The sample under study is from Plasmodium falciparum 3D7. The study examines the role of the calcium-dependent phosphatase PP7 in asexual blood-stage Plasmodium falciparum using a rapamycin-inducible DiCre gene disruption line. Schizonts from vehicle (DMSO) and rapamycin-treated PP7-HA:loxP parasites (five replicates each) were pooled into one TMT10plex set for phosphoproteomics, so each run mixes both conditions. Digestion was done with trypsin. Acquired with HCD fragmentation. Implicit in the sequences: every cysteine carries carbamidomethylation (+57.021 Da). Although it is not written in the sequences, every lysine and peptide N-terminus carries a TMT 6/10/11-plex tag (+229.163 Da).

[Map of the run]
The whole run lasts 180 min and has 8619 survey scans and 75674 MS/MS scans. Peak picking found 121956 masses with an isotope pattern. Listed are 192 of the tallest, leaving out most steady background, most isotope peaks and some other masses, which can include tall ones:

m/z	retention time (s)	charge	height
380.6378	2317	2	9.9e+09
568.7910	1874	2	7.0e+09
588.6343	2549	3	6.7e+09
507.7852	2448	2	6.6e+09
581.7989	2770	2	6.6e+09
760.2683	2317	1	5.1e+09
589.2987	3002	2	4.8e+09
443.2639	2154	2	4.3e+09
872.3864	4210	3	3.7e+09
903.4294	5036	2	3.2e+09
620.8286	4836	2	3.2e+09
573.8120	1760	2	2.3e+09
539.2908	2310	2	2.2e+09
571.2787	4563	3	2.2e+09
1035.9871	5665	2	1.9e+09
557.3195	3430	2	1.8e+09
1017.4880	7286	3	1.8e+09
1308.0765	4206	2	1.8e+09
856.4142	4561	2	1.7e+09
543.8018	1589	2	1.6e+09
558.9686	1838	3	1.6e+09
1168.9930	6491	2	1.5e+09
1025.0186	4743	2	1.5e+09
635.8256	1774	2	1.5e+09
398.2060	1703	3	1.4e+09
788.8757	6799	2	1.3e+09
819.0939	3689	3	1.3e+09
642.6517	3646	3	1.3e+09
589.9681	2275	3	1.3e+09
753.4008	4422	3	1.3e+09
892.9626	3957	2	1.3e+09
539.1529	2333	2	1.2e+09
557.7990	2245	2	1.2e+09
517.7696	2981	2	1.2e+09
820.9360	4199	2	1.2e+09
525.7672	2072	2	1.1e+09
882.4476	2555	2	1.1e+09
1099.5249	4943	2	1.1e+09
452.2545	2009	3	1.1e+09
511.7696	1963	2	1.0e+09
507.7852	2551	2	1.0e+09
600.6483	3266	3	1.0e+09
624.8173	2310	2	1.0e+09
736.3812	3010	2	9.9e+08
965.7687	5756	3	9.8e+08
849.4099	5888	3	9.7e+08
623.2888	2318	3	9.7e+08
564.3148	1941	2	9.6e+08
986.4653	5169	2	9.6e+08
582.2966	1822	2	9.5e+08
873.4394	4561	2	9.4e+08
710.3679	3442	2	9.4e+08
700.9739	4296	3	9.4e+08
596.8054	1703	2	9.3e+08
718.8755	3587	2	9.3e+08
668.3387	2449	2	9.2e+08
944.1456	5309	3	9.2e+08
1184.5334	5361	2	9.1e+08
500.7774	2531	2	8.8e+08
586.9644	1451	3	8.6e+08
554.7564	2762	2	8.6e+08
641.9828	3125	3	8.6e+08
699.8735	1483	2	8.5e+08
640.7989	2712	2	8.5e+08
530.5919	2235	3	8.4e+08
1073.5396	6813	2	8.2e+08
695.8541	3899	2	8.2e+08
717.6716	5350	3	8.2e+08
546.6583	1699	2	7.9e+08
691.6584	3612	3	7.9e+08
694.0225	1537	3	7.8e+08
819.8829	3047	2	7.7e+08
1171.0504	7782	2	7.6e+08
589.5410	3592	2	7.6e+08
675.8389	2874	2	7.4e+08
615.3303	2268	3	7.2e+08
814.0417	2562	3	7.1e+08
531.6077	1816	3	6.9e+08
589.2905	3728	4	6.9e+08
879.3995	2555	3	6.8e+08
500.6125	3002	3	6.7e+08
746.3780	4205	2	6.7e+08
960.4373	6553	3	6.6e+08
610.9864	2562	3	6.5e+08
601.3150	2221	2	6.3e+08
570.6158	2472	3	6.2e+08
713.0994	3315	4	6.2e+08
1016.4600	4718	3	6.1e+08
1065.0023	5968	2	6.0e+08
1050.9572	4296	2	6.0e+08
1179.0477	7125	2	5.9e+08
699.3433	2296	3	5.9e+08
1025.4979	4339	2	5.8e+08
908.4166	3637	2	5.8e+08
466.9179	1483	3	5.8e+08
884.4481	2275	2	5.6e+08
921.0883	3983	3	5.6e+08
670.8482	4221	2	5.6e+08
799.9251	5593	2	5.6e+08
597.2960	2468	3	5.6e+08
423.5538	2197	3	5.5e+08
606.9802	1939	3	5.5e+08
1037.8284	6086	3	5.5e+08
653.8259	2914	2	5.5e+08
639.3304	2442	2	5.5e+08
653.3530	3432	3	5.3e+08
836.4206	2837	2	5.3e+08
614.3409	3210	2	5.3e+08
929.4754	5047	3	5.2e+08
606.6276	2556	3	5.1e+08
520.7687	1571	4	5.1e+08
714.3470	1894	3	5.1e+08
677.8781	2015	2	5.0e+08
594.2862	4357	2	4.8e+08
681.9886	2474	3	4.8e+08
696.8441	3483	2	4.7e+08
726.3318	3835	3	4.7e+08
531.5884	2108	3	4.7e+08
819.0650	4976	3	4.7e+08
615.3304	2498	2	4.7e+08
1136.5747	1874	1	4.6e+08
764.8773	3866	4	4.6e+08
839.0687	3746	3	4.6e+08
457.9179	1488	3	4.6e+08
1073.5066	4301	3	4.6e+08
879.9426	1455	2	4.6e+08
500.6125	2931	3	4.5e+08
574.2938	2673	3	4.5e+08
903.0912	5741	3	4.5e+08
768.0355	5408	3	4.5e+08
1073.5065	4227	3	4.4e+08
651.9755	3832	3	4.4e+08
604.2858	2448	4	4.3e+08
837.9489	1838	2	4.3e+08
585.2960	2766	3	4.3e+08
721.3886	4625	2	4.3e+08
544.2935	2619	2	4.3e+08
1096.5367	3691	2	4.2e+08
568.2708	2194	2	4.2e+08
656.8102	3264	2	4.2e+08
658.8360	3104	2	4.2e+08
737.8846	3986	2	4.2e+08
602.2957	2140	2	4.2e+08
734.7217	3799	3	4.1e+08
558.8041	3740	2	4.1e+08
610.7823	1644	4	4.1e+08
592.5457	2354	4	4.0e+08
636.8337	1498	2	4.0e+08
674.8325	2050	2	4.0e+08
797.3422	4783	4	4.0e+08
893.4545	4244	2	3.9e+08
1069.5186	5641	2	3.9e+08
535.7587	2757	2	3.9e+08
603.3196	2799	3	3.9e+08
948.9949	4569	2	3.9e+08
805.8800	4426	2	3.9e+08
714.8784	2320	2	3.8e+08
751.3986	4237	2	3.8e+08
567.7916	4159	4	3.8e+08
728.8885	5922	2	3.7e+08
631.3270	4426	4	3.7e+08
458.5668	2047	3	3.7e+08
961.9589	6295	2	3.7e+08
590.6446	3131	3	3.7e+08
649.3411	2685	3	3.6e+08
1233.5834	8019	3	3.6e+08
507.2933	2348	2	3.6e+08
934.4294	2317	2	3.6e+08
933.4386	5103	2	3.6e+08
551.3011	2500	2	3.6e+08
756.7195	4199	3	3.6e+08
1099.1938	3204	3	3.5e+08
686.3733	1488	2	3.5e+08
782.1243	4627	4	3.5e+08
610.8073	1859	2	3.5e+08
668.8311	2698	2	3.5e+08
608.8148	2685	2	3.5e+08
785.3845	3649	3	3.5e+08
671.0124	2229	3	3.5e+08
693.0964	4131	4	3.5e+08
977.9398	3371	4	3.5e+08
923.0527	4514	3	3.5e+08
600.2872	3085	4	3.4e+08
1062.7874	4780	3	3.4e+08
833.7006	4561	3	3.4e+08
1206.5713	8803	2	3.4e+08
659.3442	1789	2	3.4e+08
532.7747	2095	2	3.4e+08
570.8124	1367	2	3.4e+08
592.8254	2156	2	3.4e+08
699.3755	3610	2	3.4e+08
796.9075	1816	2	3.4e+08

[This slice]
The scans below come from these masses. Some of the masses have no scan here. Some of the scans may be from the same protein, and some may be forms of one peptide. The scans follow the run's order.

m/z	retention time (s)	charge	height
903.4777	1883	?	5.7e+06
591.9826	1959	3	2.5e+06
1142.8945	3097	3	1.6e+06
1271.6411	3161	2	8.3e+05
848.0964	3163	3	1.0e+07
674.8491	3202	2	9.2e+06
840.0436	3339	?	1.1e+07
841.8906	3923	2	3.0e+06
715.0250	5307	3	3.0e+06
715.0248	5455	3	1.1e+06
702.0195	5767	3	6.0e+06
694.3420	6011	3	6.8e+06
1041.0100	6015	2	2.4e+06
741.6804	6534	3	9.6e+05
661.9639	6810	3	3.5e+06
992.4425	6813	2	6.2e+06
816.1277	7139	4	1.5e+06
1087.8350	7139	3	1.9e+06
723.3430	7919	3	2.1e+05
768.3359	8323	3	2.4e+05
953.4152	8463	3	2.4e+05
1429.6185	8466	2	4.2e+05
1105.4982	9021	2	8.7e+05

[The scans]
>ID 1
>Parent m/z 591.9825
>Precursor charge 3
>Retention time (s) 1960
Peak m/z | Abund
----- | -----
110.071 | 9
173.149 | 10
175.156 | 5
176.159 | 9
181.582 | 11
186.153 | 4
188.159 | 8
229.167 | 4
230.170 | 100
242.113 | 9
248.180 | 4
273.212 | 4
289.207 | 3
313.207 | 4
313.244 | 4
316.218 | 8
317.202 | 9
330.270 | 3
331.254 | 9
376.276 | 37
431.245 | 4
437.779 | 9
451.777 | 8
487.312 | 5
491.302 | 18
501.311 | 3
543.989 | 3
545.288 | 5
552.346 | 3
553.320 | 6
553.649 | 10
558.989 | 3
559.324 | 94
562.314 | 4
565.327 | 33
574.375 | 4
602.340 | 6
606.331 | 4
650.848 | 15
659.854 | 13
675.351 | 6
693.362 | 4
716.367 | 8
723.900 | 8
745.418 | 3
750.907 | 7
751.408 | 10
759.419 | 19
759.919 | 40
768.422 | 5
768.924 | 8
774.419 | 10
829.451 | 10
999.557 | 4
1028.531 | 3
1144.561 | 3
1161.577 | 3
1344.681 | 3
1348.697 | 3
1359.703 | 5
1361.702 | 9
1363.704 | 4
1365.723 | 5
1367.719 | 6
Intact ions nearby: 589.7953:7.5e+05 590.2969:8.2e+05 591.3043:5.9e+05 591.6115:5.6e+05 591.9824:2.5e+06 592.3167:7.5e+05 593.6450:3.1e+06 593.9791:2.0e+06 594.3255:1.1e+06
Matched peaks: 376.276 -> y1, 491.302 -> y2, 606.331 -> y3, 317.202 -> b1, 431.245 -> b2, 545.288 -> b3, 451.777 -> b4 2+, 501.311 -> b5 2+, 675.351 -> y4-H3PO4, 774.419 -> y5-H3PO4, 650.848 -> b8-H3PO4 2+, 289.207 -> a1, 559.324 -> prec-H3PO4 3+, 230.170 -> tag ion
ID: SNNKVS[Phospho]DDK, high, 99%
From: Metacaspase-2 (MCA2, Q8IL84)

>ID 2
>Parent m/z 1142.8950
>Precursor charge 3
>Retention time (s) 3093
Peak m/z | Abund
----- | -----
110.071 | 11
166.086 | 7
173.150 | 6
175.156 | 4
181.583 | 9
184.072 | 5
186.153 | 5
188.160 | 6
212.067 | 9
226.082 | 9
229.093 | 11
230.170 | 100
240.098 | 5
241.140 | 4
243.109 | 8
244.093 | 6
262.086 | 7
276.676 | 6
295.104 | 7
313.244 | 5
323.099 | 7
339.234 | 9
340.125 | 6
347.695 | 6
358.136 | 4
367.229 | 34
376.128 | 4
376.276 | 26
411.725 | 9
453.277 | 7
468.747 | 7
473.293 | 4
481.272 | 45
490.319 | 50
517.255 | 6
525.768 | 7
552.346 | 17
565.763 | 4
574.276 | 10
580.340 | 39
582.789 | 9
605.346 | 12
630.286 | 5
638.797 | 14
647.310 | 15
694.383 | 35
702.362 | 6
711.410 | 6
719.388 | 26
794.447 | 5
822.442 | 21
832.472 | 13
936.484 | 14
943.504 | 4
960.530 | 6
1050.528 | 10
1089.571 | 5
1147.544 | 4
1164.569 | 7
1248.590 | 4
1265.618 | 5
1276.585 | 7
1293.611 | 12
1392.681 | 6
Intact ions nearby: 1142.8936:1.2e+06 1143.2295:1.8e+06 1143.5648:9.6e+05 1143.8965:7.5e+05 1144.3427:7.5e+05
Matched peaks: 376.276 -> y1, 490.319 -> y2, 605.346 -> y3, 719.388 -> y4, 832.472 -> y5, 960.530 -> y6, 1089.571 -> y7, 367.229 -> b1, 481.272 -> b2, 241.140 -> b2 2+, 580.340 -> b3, 694.383 -> b4, 347.695 -> b4 2+, 822.442 -> b5, 411.725 -> b5 2+, 936.484 -> b6, 468.747 -> b6 2+, 1050.528 -> b7, 525.768 -> b7 2+, 1164.569 -> b8, 582.789 -> b8 2+, 1293.611 -> b9, 647.310 -> b9 2+, 1392.681 -> b10, 473.293 -> y2-NH3, 702.362 -> y4-NH3, 943.504 -> y6-NH3, 517.255 -> b7-NH3 2+, 1147.544 -> b8-NH3, 574.276 -> b8-NH3 2+, 1276.585 -> b9-NH3, 638.797 -> b9-NH3 2+, 339.234 -> a1, 453.277 -> a2, 552.346 -> a3, 794.447 -> a5, 1265.618 -> a9, 226.082 -> int. NE-H2O, 229.093 -> int. NN, 243.109 -> int. NQ, 244.093 -> int. NE, 262.086 -> int. M[Oxidation]N, 340.125 -> int. NNE-H2O, 358.136 -> int. NNE, 376.128 -> int. M[Oxidation]NN, 110.071 -> imm H, 230.170 -> tag ion
ID: HNVNQNNNEVIVM[Oxidation]NNQTEEQINDNK, high, 99%
From: Metacaspase-2 (MCA2, Q8IL84)

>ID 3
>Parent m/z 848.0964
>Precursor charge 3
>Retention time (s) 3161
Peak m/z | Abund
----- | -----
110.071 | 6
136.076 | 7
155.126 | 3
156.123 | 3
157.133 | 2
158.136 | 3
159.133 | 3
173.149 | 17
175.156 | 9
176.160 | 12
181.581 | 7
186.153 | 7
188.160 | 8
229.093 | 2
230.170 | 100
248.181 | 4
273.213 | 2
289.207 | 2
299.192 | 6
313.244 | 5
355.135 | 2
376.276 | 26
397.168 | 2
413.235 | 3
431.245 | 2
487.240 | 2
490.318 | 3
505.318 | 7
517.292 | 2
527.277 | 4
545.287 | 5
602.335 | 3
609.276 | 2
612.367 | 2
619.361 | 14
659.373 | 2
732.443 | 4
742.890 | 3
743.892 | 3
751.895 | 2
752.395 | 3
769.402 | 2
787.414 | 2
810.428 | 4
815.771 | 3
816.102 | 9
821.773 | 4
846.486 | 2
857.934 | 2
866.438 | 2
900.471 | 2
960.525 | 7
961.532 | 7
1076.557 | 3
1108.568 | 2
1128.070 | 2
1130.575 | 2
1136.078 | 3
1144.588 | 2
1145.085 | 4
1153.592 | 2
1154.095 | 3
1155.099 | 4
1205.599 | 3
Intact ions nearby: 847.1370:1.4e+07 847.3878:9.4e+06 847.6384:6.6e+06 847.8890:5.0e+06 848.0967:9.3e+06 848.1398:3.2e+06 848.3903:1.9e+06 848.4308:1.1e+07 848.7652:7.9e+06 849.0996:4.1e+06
Matched peaks: 376.276 -> y1, 505.318 -> y2, 619.361 -> y3, 732.443 -> y4, 846.486 -> y5, 960.525 -> y6, 397.168 -> b1, 602.335 -> y3-NH3, 413.235 -> b2-H3PO4, 527.277 -> b3-H3PO4, 769.402 -> b5-H3PO4, 742.890 -> b9-H3PO4 2+, 230.170 -> tag ion, 961.532 -> y6 13C
ID: S[Phospho]NNLENKEDNNINEK, high, 99%
From: Metacaspase-2 (MCA2, Q8IL84)

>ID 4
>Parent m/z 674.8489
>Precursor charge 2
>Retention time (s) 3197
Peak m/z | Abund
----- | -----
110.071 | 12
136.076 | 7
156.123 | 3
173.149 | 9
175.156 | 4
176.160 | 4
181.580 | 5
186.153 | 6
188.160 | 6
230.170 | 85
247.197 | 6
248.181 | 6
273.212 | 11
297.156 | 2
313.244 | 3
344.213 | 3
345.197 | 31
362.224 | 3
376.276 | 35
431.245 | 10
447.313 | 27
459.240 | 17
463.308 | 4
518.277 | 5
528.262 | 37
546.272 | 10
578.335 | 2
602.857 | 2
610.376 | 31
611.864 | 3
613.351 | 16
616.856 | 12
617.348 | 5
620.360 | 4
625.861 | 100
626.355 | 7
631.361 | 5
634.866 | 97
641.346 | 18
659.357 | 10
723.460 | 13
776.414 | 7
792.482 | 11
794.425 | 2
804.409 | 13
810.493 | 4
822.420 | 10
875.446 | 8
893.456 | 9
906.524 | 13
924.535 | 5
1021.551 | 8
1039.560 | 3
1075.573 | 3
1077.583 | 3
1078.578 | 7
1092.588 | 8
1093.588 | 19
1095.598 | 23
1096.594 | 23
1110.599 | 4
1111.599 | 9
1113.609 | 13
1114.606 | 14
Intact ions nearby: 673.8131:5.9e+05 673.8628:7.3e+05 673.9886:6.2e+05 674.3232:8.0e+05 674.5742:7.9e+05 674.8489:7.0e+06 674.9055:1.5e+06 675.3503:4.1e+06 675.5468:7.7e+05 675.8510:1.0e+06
Matched peaks: 376.276 -> y1, 447.313 -> y2, 610.376 -> y3, 723.460 -> y4, 345.197 -> b1, 459.240 -> b2, 792.482 -> y5-H3PO4, 906.524 -> y6-H3PO4, 528.262 -> b3-H3PO4, 641.346 -> b4-H3PO4, 804.409 -> b5-H3PO4, 875.446 -> b6-H3PO4, 431.245 -> a2, 625.861 -> prec-H3PO4 2+, 136.076 -> imm Y, 230.170 -> tag ion
ID: DNS[Phospho]IYAK, high, 99%
From: Metacaspase-2 (MCA2, Q8IL84)

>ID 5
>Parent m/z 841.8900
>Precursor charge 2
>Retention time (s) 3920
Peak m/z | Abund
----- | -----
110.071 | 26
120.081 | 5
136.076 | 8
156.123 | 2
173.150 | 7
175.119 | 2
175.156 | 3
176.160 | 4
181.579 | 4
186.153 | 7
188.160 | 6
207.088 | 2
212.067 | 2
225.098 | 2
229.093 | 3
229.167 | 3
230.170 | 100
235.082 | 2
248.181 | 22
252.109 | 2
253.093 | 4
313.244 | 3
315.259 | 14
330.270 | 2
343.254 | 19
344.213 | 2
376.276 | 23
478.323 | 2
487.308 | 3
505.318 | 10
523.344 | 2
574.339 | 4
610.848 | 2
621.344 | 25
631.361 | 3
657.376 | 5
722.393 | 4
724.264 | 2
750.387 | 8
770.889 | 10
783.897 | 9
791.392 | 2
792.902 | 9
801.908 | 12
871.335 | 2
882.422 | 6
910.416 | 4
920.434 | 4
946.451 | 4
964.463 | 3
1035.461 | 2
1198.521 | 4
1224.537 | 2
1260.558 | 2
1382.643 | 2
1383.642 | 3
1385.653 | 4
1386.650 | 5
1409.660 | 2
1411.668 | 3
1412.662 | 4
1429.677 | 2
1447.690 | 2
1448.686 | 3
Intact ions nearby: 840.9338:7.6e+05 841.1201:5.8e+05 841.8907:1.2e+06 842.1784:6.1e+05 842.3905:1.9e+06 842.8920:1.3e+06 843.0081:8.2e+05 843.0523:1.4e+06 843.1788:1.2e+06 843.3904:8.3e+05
Matched peaks: 376.276 -> y1, 505.318 -> y2, 343.254 -> b1, 621.344 -> b3, 750.387 -> b4, 910.416 -> b5, 487.308 -> y2-H2O, 574.339 -> y3-H3PO4, 964.463 -> y6-H3PO4, 315.259 -> a1, 478.323 -> a2, 722.393 -> a4, 882.422 -> a5, 792.902 -> prec-H3PO4 2+, 136.076 -> imm Y, 230.170 -> tag ion
ID: LYDECTS[Phospho]EK, fairly high, 90%; alternatively LYDECT[Phospho]SEK, very low, 5%
From: Metacaspase-2 (MCA2, Q8IL84)

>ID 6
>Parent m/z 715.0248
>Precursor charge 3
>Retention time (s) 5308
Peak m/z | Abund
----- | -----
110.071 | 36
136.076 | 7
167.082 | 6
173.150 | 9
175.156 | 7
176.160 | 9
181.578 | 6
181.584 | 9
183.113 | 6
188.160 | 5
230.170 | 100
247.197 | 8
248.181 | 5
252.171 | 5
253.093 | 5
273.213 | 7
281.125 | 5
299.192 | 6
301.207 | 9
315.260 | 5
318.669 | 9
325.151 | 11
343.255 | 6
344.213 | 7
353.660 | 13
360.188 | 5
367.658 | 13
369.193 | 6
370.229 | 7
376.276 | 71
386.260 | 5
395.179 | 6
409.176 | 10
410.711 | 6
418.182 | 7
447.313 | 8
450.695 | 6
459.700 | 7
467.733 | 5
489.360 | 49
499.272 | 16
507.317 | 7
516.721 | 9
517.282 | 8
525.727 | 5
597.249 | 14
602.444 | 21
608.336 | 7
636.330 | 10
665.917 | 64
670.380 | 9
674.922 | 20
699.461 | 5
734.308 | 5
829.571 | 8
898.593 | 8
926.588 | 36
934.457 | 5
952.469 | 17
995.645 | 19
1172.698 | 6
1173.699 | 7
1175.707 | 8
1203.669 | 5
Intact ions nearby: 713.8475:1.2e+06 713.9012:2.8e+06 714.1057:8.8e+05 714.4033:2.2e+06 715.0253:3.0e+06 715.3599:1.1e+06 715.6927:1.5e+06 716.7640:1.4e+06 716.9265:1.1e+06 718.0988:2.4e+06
Matched peaks: 376.276 -> y1, 489.360 -> y2, 602.444 -> y3, 829.571 -> y5, 597.249 -> b3, 734.308 -> b4, 367.658 -> b4 2+, 418.182 -> b5 2+, 525.727 -> b7 2+, 699.461 -> y4-NH3, 898.593 -> y6-H3PO4, 995.645 -> y7-H3PO4, 370.229 -> b2-H3PO4, 499.272 -> b3-H3PO4, 636.330 -> b4-H3PO4, 318.669 -> b4-H3PO4 2+, 369.193 -> b5-H3PO4 2+, 409.176 -> b5-H2O 2+, 459.700 -> b6-H2O 2+, 952.469 -> b7-H3PO4, 516.721 -> b7-H2O 2+, 110.071 -> imm H, 230.170 -> tag ion
ID: S[Phospho]AEHTTNPS[Phospho]INLLK, fairly high, 95%
From: Metacaspase-2 (MCA2, Q8IL84)

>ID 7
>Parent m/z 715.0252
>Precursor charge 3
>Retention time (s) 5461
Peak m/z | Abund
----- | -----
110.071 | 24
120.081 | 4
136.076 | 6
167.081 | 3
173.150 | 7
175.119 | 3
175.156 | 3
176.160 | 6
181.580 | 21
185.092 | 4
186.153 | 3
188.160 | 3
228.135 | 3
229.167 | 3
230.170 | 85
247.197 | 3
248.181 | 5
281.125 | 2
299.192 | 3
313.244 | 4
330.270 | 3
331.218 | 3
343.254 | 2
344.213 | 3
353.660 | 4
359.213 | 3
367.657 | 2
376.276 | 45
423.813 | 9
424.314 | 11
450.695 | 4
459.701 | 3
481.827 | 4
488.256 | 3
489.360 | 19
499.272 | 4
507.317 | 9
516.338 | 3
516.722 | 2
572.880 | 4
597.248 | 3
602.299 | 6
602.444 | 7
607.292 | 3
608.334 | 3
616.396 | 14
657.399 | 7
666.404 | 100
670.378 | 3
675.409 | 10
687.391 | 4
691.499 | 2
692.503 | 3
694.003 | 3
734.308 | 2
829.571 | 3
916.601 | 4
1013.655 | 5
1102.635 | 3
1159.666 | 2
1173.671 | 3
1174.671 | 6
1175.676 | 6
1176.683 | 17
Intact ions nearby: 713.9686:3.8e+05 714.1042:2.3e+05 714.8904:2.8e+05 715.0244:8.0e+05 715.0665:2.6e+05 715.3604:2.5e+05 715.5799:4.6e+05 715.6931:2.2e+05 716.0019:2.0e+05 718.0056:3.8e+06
The same precursor as scan 6, but 3 min later. A modification may sit on another residue here, which would move the fragments between the two sites. Shared peaks include that scan's b3, b4, b4 2+, y1, y2, y3 and y5.
Matched peaks: 376.276 -> y1, 489.360 -> y2, 602.444 -> y3, 829.571 -> y5, 916.601 -> y6, 1013.655 -> y7, 597.248 -> b3, 734.308 -> b4, 367.657 -> b4 2+, 499.272 -> b3-H3PO4, 459.701 -> b6-H3PO4 2+, 516.722 -> b7-H3PO4 2+, 110.071 -> imm H, 230.170 -> tag ion
ID: S[Phospho]AEHT[Phospho]TNPSINLLK, medium, 65%; alternatively S[Phospho]AEHTT[Phospho]NPSINLLK, very low, 30%
From: Metacaspase-2 (MCA2, Q8IL84)

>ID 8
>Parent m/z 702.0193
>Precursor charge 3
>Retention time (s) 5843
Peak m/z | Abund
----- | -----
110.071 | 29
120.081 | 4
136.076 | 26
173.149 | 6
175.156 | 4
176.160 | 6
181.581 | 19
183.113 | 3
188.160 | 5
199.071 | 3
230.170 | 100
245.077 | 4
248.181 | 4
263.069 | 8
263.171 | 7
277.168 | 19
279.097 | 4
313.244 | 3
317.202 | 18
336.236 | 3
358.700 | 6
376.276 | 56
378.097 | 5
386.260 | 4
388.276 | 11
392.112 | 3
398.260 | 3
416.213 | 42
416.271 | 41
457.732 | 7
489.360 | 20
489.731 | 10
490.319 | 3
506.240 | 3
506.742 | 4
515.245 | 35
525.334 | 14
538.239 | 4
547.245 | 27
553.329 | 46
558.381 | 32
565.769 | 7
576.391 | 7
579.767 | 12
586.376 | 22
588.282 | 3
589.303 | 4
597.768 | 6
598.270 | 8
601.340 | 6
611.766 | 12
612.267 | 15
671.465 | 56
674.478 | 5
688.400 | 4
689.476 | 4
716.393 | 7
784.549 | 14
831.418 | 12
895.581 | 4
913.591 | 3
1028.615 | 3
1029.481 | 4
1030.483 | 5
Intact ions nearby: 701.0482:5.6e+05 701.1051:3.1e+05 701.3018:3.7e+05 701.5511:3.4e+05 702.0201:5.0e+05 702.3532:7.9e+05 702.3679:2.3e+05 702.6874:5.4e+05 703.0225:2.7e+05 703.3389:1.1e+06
Matched peaks: 376.276 -> y1, 489.360 -> y2, 317.202 -> b1, 416.271 -> b2, 553.329 -> b3, 277.168 -> b3 2+, 716.393 -> b4, 358.700 -> b4 2+, 831.418 -> b5, 416.213 -> b5 2+, 489.731 -> b6 2+, 547.245 -> b7 2+, 611.766 -> b8 2+, 558.381 -> y3-H3PO4, 671.465 -> y4-H3PO4, 336.236 -> y4-H3PO4 2+, 784.549 -> y5-H3PO4, 913.591 -> y6-H3PO4, 1028.615 -> y7-H3PO4, 398.260 -> b2-H2O, 1029.481 -> b7-CH4SO, 538.239 -> b7-H2O 2+, 388.276 -> a2, 525.334 -> a3, 688.400 -> a4, 245.077 -> int. DE, 263.069 -> int. DM[Oxidation], 279.097 -> int. YD, 378.097 -> int. DM[Oxidation]D, 392.112 -> int. M[Oxidation]DE, 110.071 -> imm H, 136.076 -> imm Y, 230.170 -> tag ion, 612.267 -> b8 2+ 13C, 1030.483 -> b7-CH4SO 13C
ID: SVHYDM[Oxidation]DEILS[Phospho]LK, high, 99%
From: Metacaspase-2 (MCA2, Q8IL84)

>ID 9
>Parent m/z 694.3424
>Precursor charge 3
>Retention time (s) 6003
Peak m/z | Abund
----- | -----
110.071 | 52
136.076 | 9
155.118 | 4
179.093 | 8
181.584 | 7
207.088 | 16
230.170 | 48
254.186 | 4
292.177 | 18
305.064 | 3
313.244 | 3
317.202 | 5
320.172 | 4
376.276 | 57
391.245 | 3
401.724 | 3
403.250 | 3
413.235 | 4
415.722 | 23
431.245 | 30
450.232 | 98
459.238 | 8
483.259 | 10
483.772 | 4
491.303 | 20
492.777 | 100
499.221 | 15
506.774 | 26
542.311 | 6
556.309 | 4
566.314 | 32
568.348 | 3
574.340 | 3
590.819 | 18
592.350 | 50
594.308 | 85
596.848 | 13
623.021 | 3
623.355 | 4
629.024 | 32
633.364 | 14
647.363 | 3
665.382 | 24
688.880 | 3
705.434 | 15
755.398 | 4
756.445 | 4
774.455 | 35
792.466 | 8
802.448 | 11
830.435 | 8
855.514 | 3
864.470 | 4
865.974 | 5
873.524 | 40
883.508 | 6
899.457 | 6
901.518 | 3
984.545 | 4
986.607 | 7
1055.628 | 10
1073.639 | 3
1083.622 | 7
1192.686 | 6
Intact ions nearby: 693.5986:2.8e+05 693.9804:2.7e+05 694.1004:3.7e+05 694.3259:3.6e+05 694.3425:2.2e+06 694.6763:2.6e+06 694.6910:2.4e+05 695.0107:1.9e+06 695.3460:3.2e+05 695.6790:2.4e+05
Matched peaks: 376.276 -> y1, 491.303 -> y2, 592.350 -> y3, 705.434 -> y4, 317.202 -> b1, 431.245 -> b2, 594.308 -> b3, 830.435 -> b5, 415.722 -> b5 2+, 499.221 -> b6 2+, 574.340 -> y3-H2O, 774.455 -> y5-H3PO4, 873.524 -> y6-H3PO4, 986.607 -> y7-H3PO4, 413.235 -> b2-H2O, 899.457 -> b6-H3PO4, 450.232 -> b6-H3PO4 2+, 506.774 -> b7-H3PO4 2+, 556.309 -> b8-H3PO4 2+, 403.250 -> a2, 566.314 -> a3, 305.064 -> int. HS[Phospho], 110.071 -> imm H, 136.076 -> imm Y, 230.170 -> tag ion
ID: SNYVHS[Phospho]IVS[Phospho]ITDK, high, 99%
From: Metacaspase-2 (MCA2, Q8IL84)

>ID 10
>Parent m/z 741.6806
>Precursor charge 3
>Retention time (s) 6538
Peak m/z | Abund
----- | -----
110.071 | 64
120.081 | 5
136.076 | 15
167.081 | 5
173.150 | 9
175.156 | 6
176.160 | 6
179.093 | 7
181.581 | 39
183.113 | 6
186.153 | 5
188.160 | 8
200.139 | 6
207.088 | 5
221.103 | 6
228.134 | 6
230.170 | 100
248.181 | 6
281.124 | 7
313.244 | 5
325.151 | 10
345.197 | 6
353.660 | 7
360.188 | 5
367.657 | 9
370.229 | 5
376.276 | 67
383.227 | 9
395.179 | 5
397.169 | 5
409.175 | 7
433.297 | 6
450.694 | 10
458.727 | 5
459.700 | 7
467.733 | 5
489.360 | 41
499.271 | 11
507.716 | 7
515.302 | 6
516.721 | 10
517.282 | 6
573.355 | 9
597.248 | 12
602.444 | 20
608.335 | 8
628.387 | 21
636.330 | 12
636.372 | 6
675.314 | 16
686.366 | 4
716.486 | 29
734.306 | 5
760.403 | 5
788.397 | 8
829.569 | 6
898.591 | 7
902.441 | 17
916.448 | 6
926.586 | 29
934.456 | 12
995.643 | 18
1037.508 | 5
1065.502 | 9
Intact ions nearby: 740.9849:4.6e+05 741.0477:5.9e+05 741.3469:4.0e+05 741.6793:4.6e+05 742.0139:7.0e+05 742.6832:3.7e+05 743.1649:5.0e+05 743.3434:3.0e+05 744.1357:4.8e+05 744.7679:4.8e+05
Matched peaks: -
ID: no confident match

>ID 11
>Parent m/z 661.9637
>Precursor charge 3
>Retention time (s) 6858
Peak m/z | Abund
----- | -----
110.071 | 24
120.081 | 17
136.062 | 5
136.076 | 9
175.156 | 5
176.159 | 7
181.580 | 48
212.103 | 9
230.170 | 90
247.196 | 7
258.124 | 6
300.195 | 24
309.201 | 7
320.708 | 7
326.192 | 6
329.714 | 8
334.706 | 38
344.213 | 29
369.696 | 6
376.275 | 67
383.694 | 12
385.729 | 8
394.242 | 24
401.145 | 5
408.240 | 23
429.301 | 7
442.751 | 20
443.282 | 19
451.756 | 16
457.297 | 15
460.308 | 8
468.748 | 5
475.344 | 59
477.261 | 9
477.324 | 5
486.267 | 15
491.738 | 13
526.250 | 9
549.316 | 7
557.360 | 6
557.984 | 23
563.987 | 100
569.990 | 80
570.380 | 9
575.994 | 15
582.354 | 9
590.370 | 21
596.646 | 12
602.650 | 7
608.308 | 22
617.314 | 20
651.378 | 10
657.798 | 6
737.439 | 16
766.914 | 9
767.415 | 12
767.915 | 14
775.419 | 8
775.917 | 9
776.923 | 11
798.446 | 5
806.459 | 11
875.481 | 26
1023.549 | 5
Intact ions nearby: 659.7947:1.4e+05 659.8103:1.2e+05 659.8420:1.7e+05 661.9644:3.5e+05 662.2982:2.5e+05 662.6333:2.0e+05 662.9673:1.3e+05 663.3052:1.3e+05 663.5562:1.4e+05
Matched peaks: 376.275 -> y1, 475.344 -> y2, 590.370 -> y3, 737.439 -> y4, 344.213 -> b1, 443.282 -> b2, 300.195 -> b3 2+, 383.694 -> b4 2+, 806.459 -> y5-H3PO4, 582.354 -> b3-NH3, 334.706 -> b4-H3PO4 2+, 408.240 -> b5-H3PO4 2+, 491.738 -> b6-H3PO4 2+, 120.081 -> imm F, 230.170 -> tag ion
ID: NVRS[Phospho]FS[Phospho]S[Phospho]FDVK, high, 99%
From: Metacaspase-2 (MCA2, Q8IL84)

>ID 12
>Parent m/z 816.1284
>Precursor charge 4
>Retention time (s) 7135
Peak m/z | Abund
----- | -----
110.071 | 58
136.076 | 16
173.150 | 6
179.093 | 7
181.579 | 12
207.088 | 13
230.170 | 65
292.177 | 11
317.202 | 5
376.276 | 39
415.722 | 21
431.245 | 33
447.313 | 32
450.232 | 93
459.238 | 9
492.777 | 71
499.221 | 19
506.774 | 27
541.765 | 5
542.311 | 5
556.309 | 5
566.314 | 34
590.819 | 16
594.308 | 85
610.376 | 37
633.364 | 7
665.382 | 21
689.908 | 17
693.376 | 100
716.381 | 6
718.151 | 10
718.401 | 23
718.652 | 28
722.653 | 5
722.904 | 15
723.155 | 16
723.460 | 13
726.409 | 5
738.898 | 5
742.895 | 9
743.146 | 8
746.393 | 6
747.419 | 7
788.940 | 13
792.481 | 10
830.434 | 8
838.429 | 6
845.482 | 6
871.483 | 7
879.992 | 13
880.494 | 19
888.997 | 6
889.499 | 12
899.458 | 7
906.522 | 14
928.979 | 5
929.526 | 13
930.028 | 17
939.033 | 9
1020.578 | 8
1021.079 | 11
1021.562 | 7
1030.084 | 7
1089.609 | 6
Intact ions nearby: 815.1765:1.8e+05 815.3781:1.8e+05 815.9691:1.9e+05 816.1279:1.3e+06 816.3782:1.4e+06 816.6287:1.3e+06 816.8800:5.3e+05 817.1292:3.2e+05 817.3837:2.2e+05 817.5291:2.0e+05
Against scan 9, the neutral mass is about 1180.48 Da heavier. Recurring here: scan 9's b1, b2, b3, b5, b5 2+, b6 2+ and y1.
Matched peaks: 376.276 -> y1, 447.313 -> y2, 610.376 -> y3, 723.460 -> y4, 738.898 -> y8 2+, 317.202 -> b1, 431.245 -> b2, 594.308 -> b3, 693.376 -> b4, 830.434 -> b5, 415.722 -> b5 2+, 499.221 -> b6 2+, 792.481 -> y5-H3PO4, 906.522 -> y6-H3PO4, 689.908 -> y8-H3PO4 2+, 747.419 -> y9-H3PO4 2+, 899.458 -> b6-H3PO4, 450.232 -> b6-H3PO4 2+, 506.774 -> b7-H3PO4 2+, 556.309 -> b8-H3PO4 2+, 566.314 -> a3, 665.382 -> a4, 110.071 -> imm H, 136.076 -> imm Y, 230.170 -> tag ion
ID: SNYVHS[Phospho]IVS[Phospho]IT[Phospho]DKDNS[Phospho]IYAK, high, 99%
From: Metacaspase-2 (MCA2, Q8IL84)

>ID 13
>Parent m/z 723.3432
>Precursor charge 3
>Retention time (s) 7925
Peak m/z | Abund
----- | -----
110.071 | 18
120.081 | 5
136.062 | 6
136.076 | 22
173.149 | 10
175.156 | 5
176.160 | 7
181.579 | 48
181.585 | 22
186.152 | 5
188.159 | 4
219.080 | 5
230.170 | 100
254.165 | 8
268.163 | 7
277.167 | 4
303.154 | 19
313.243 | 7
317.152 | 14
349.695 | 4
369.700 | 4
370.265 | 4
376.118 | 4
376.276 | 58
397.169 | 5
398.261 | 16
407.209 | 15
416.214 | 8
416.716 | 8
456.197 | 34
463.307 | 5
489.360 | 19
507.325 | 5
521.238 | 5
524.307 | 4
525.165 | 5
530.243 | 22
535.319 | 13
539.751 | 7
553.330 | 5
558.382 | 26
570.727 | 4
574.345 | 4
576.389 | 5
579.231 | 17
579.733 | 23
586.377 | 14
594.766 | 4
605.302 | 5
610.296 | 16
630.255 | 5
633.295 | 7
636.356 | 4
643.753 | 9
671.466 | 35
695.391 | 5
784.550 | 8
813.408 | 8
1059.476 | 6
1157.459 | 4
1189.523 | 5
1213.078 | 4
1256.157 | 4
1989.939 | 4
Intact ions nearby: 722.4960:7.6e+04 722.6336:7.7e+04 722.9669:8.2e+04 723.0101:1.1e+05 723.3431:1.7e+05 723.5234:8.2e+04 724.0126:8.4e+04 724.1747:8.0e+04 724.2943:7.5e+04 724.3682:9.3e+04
Compared with scan 8, the neutral mass is about 63.97 Da heavier. Recurring here: scan 8's y1 and y2. Shifted by that mass, divided by the ion's charge: that scan's b7 2+ to 579.231, b8 2+ to 643.753.
Matched peaks: 376.276 -> y1, 489.360 -> y2, 397.169 -> b1, 633.295 -> b3, 317.152 -> b3 2+, 456.197 -> b5 2+, 1157.459 -> b7, 579.231 -> b7 2+, 643.753 -> b8 2+, 558.382 -> y3-H3PO4, 671.466 -> y4-H3PO4, 784.550 -> y5-H3PO4, 398.261 -> b2-H3PO4, 535.319 -> b3-H3PO4, 268.163 -> b3-H3PO4 2+, 349.695 -> b4-H3PO4 2+, 813.408 -> b5-H3PO4, 407.209 -> b5-H3PO4 2+, 1059.476 -> b7-H3PO4, 530.243 -> b7-H3PO4 2+, 594.766 -> b8-H3PO4 2+, 605.302 -> a3, 376.118 -> int. MDE, 525.165 -> int. YDMD, 110.071 -> imm H, 136.076 -> imm Y, 230.170 -> tag ion, 579.733 -> b7 2+ 13C
ID: S[Phospho]VHYDMDEILS[Phospho]LK, high, 99%
From: Metacaspase-2 (MCA2, Q8IL84)

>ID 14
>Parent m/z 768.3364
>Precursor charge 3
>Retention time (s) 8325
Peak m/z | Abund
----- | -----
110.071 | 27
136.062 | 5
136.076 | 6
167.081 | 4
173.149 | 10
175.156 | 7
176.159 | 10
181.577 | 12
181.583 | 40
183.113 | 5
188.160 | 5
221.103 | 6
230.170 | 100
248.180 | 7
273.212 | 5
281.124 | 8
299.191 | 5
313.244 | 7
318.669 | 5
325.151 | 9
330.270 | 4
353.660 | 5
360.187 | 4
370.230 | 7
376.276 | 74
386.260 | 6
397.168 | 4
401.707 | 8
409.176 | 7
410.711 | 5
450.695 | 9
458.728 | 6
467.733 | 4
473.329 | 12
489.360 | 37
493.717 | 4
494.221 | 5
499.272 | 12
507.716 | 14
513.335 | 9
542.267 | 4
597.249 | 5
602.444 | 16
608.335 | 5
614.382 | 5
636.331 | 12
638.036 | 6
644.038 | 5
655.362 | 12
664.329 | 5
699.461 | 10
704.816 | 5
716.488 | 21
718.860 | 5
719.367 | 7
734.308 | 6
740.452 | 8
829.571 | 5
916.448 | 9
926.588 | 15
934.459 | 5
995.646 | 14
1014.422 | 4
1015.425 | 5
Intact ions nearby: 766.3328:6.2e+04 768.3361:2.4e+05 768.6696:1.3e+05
Compared with scan 6, the neutral mass is about 159.93 Da heavier. The peaks in common include that scan's b3, b4, y1, y2, y3 and y5.
Matched peaks: 376.276 -> y1, 489.360 -> y2, 602.444 -> y3, 716.488 -> y4, 829.571 -> y5, 397.168 -> b1, 597.249 -> b3, 734.308 -> b4, 699.461 -> y4-NH3, 995.646 -> y7-H3PO4, 370.230 -> b2-H3PO4, 499.272 -> b3-H3PO4, 636.331 -> b4-H3PO4, 318.669 -> b4-H3PO4 2+, 409.176 -> b5-H3PO4 2+, 110.071 -> imm H, 230.170 -> tag ion
ID: S[Phospho]AEHT[Phospho]T[Phospho]NPS[Phospho]INLLK, high, 98%
From: Metacaspase-2 (MCA2, Q8IL84)

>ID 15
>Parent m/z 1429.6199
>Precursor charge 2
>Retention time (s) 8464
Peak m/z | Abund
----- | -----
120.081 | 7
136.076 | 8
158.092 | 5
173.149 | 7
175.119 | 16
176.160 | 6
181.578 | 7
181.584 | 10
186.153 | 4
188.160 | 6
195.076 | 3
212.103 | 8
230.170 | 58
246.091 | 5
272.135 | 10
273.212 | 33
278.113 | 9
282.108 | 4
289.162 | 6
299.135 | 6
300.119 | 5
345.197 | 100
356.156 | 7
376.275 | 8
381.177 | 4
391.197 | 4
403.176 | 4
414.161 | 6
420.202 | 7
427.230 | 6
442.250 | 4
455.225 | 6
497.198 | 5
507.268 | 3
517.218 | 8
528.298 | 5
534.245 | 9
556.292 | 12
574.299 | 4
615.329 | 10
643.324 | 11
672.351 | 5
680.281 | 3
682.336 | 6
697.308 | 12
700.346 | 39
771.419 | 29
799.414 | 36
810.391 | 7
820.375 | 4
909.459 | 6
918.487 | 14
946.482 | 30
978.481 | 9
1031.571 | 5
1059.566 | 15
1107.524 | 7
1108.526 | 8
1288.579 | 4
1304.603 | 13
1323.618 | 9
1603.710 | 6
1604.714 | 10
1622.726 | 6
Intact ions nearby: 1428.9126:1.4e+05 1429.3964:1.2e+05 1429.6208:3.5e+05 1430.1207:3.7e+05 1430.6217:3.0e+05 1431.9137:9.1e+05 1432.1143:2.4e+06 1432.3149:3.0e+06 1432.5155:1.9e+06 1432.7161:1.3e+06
Matched peaks: 175.119 -> y1, 289.162 -> y2, 420.202 -> y3, 534.245 -> y4, 697.308 -> y5, 810.391 -> y6, 909.459 -> y7, 345.197 -> b1, 442.250 -> b2, 556.292 -> b3, 643.324 -> b4, 700.346 -> b5, 799.414 -> b6, 946.482 -> b7, 1059.566 -> b8, 1323.618 -> b10, 158.092 -> y1-NH3, 272.135 -> y2-NH3, 403.176 -> y3-NH3, 517.218 -> y4-NH3, 680.281 -> y5-NH3, 978.481 -> y8-H3PO4, 1107.524 -> y9-H3PO4, 682.336 -> b5-H2O, 528.298 -> a3, 615.329 -> a4, 672.351 -> a5, 771.419 -> a6, 918.487 -> a7, 1031.571 -> a8, 212.103 -> int. PN, 246.091 -> int. NM, 278.113 -> int. YN, 299.135 -> int. PNS, 356.156 -> int. PNSG, 391.197 -> int. IYN, 455.225 -> int. PNSGV, 120.081 -> imm F, 136.076 -> imm Y, 230.170 -> tag ion, 1108.526 -> y9-H3PO4 13C
ID: DPNSGVFLPS[Phospho]DNTES[Phospho]VIYNMNR, fairly high, 85%; alternatively DPNSGVFLPSDNT[Phospho]ES[Phospho]VIYNMNR, very low, 10%
From: Metacaspase-2 (MCA2, Q8IL84)

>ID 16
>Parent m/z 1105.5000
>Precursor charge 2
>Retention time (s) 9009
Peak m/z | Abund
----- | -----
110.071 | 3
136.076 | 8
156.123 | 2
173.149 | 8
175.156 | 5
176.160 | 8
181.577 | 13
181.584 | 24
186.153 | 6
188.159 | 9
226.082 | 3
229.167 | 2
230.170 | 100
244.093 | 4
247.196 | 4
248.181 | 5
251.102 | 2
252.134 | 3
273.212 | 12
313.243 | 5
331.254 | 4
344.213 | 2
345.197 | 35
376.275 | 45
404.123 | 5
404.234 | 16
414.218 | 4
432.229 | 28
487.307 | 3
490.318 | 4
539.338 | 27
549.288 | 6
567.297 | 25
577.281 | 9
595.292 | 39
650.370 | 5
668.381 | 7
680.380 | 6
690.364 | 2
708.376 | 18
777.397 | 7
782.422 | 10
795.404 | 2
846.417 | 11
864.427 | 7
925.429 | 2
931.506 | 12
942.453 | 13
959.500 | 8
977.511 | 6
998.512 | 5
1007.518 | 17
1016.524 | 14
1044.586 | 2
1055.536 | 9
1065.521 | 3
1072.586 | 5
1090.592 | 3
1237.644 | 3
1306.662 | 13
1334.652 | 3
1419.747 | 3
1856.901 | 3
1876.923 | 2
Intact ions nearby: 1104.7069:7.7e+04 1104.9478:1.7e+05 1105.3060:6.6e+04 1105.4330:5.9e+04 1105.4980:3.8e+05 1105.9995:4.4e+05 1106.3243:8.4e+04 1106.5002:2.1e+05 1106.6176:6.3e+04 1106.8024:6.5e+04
Matched peaks: 376.275 -> y1, 539.338 -> y2, 668.381 -> y3, 782.422 -> y4, 942.453 -> y5, 1055.536 -> y6, 345.197 -> b1, 432.229 -> b2, 595.292 -> b3, 708.376 -> b4, 650.370 -> y3-H2O, 925.429 -> y5-NH3, 1237.644 -> y8-H3PO4, 414.218 -> b2-H2O, 577.281 -> b3-H2O, 690.364 -> b4-H2O, 777.397 -> b5-H3PO4, 404.234 -> a2, 567.297 -> a3, 680.380 -> a4, 226.082 -> int. NE-H2O, 244.093 -> int. NE, 251.102 -> int. SY, 404.123 -> int. CNE, 136.076 -> imm Y, 230.170 -> tag ion
ID: DSYIS[Phospho]S[Phospho]LLCNEYK, high, 99%
From: Metacaspase-2 (MCA2, Q8IL84)

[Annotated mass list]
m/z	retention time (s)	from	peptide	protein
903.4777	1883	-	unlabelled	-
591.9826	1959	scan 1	SNNKVS[Phospho]DDK	MCA2
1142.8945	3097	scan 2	HNVNQNNNEVIVM[Oxidation]NNQTEEQINDNK	MCA2
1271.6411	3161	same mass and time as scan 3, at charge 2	S[Phospho]NNLENKEDNNINEK	MCA2
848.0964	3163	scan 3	S[Phospho]NNLENKEDNNINEK	MCA2
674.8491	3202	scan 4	DNS[Phospho]IYAK	MCA2
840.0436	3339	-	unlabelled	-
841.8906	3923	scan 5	LYDECTS[Phospho]EK (site uncertain)	MCA2
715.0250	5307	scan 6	S[Phospho]AEHTTNPS[Phospho]INLLK	MCA2
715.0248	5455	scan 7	S[Phospho]AEHT[Phospho]TNPSINLLK (site uncertain)	MCA2
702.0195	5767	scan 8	SVHYDM[Oxidation]DEILS[Phospho]LK	MCA2
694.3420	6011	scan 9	SNYVHS[Phospho]IVS[Phospho]ITDK	MCA2
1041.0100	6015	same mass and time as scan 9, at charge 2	SNYVHS[Phospho]IVS[Phospho]ITDK	MCA2
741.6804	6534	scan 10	unlabelled	-
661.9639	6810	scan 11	NVRS[Phospho]FS[Phospho]S[Phospho]FDVK	MCA2
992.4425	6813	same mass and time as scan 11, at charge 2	NVRS[Phospho]FS[Phospho]S[Phospho]FDVK	MCA2
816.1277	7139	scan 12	SNYVHS[Phospho]IVS[Phospho]IT[Phospho]DKDNS[Phospho]IYAK	MCA2
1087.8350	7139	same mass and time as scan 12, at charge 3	SNYVHS[Phospho]IVS[Phospho]IT[Phospho]DKDNS[Phospho]IYAK	MCA2
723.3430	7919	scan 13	S[Phospho]VHYDMDEILS[Phospho]LK	MCA2
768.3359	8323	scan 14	S[Phospho]AEHT[Phospho]T[Phospho]NPS[Phospho]INLLK	MCA2
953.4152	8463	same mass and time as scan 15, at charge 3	DPNSGVFLPS[Phospho]DNTES[Phospho]VIYNMNR (site uncertain)	MCA2
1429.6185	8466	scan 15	DPNSGVFLPS[Phospho]DNTES[Phospho]VIYNMNR (site uncertain)	MCA2
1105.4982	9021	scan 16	DSYIS[Phospho]S[Phospho]LLCNEYK	MCA2

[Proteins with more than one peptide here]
- Scans 1, 2, 3, 4, 5, 6, 7, 8, 9, 11, 12, 13, 14, 15 and 16: 12 peptides of Metacaspase-2 (MCA2, Q8IL84). These scans cover residues 554-564, 759-773, 793-817, 1120-1133, 1142-1161, 1302-1314, 1357-1365, 1374-1386, 1394-1402 and 1450-1471 of its 2020 residues.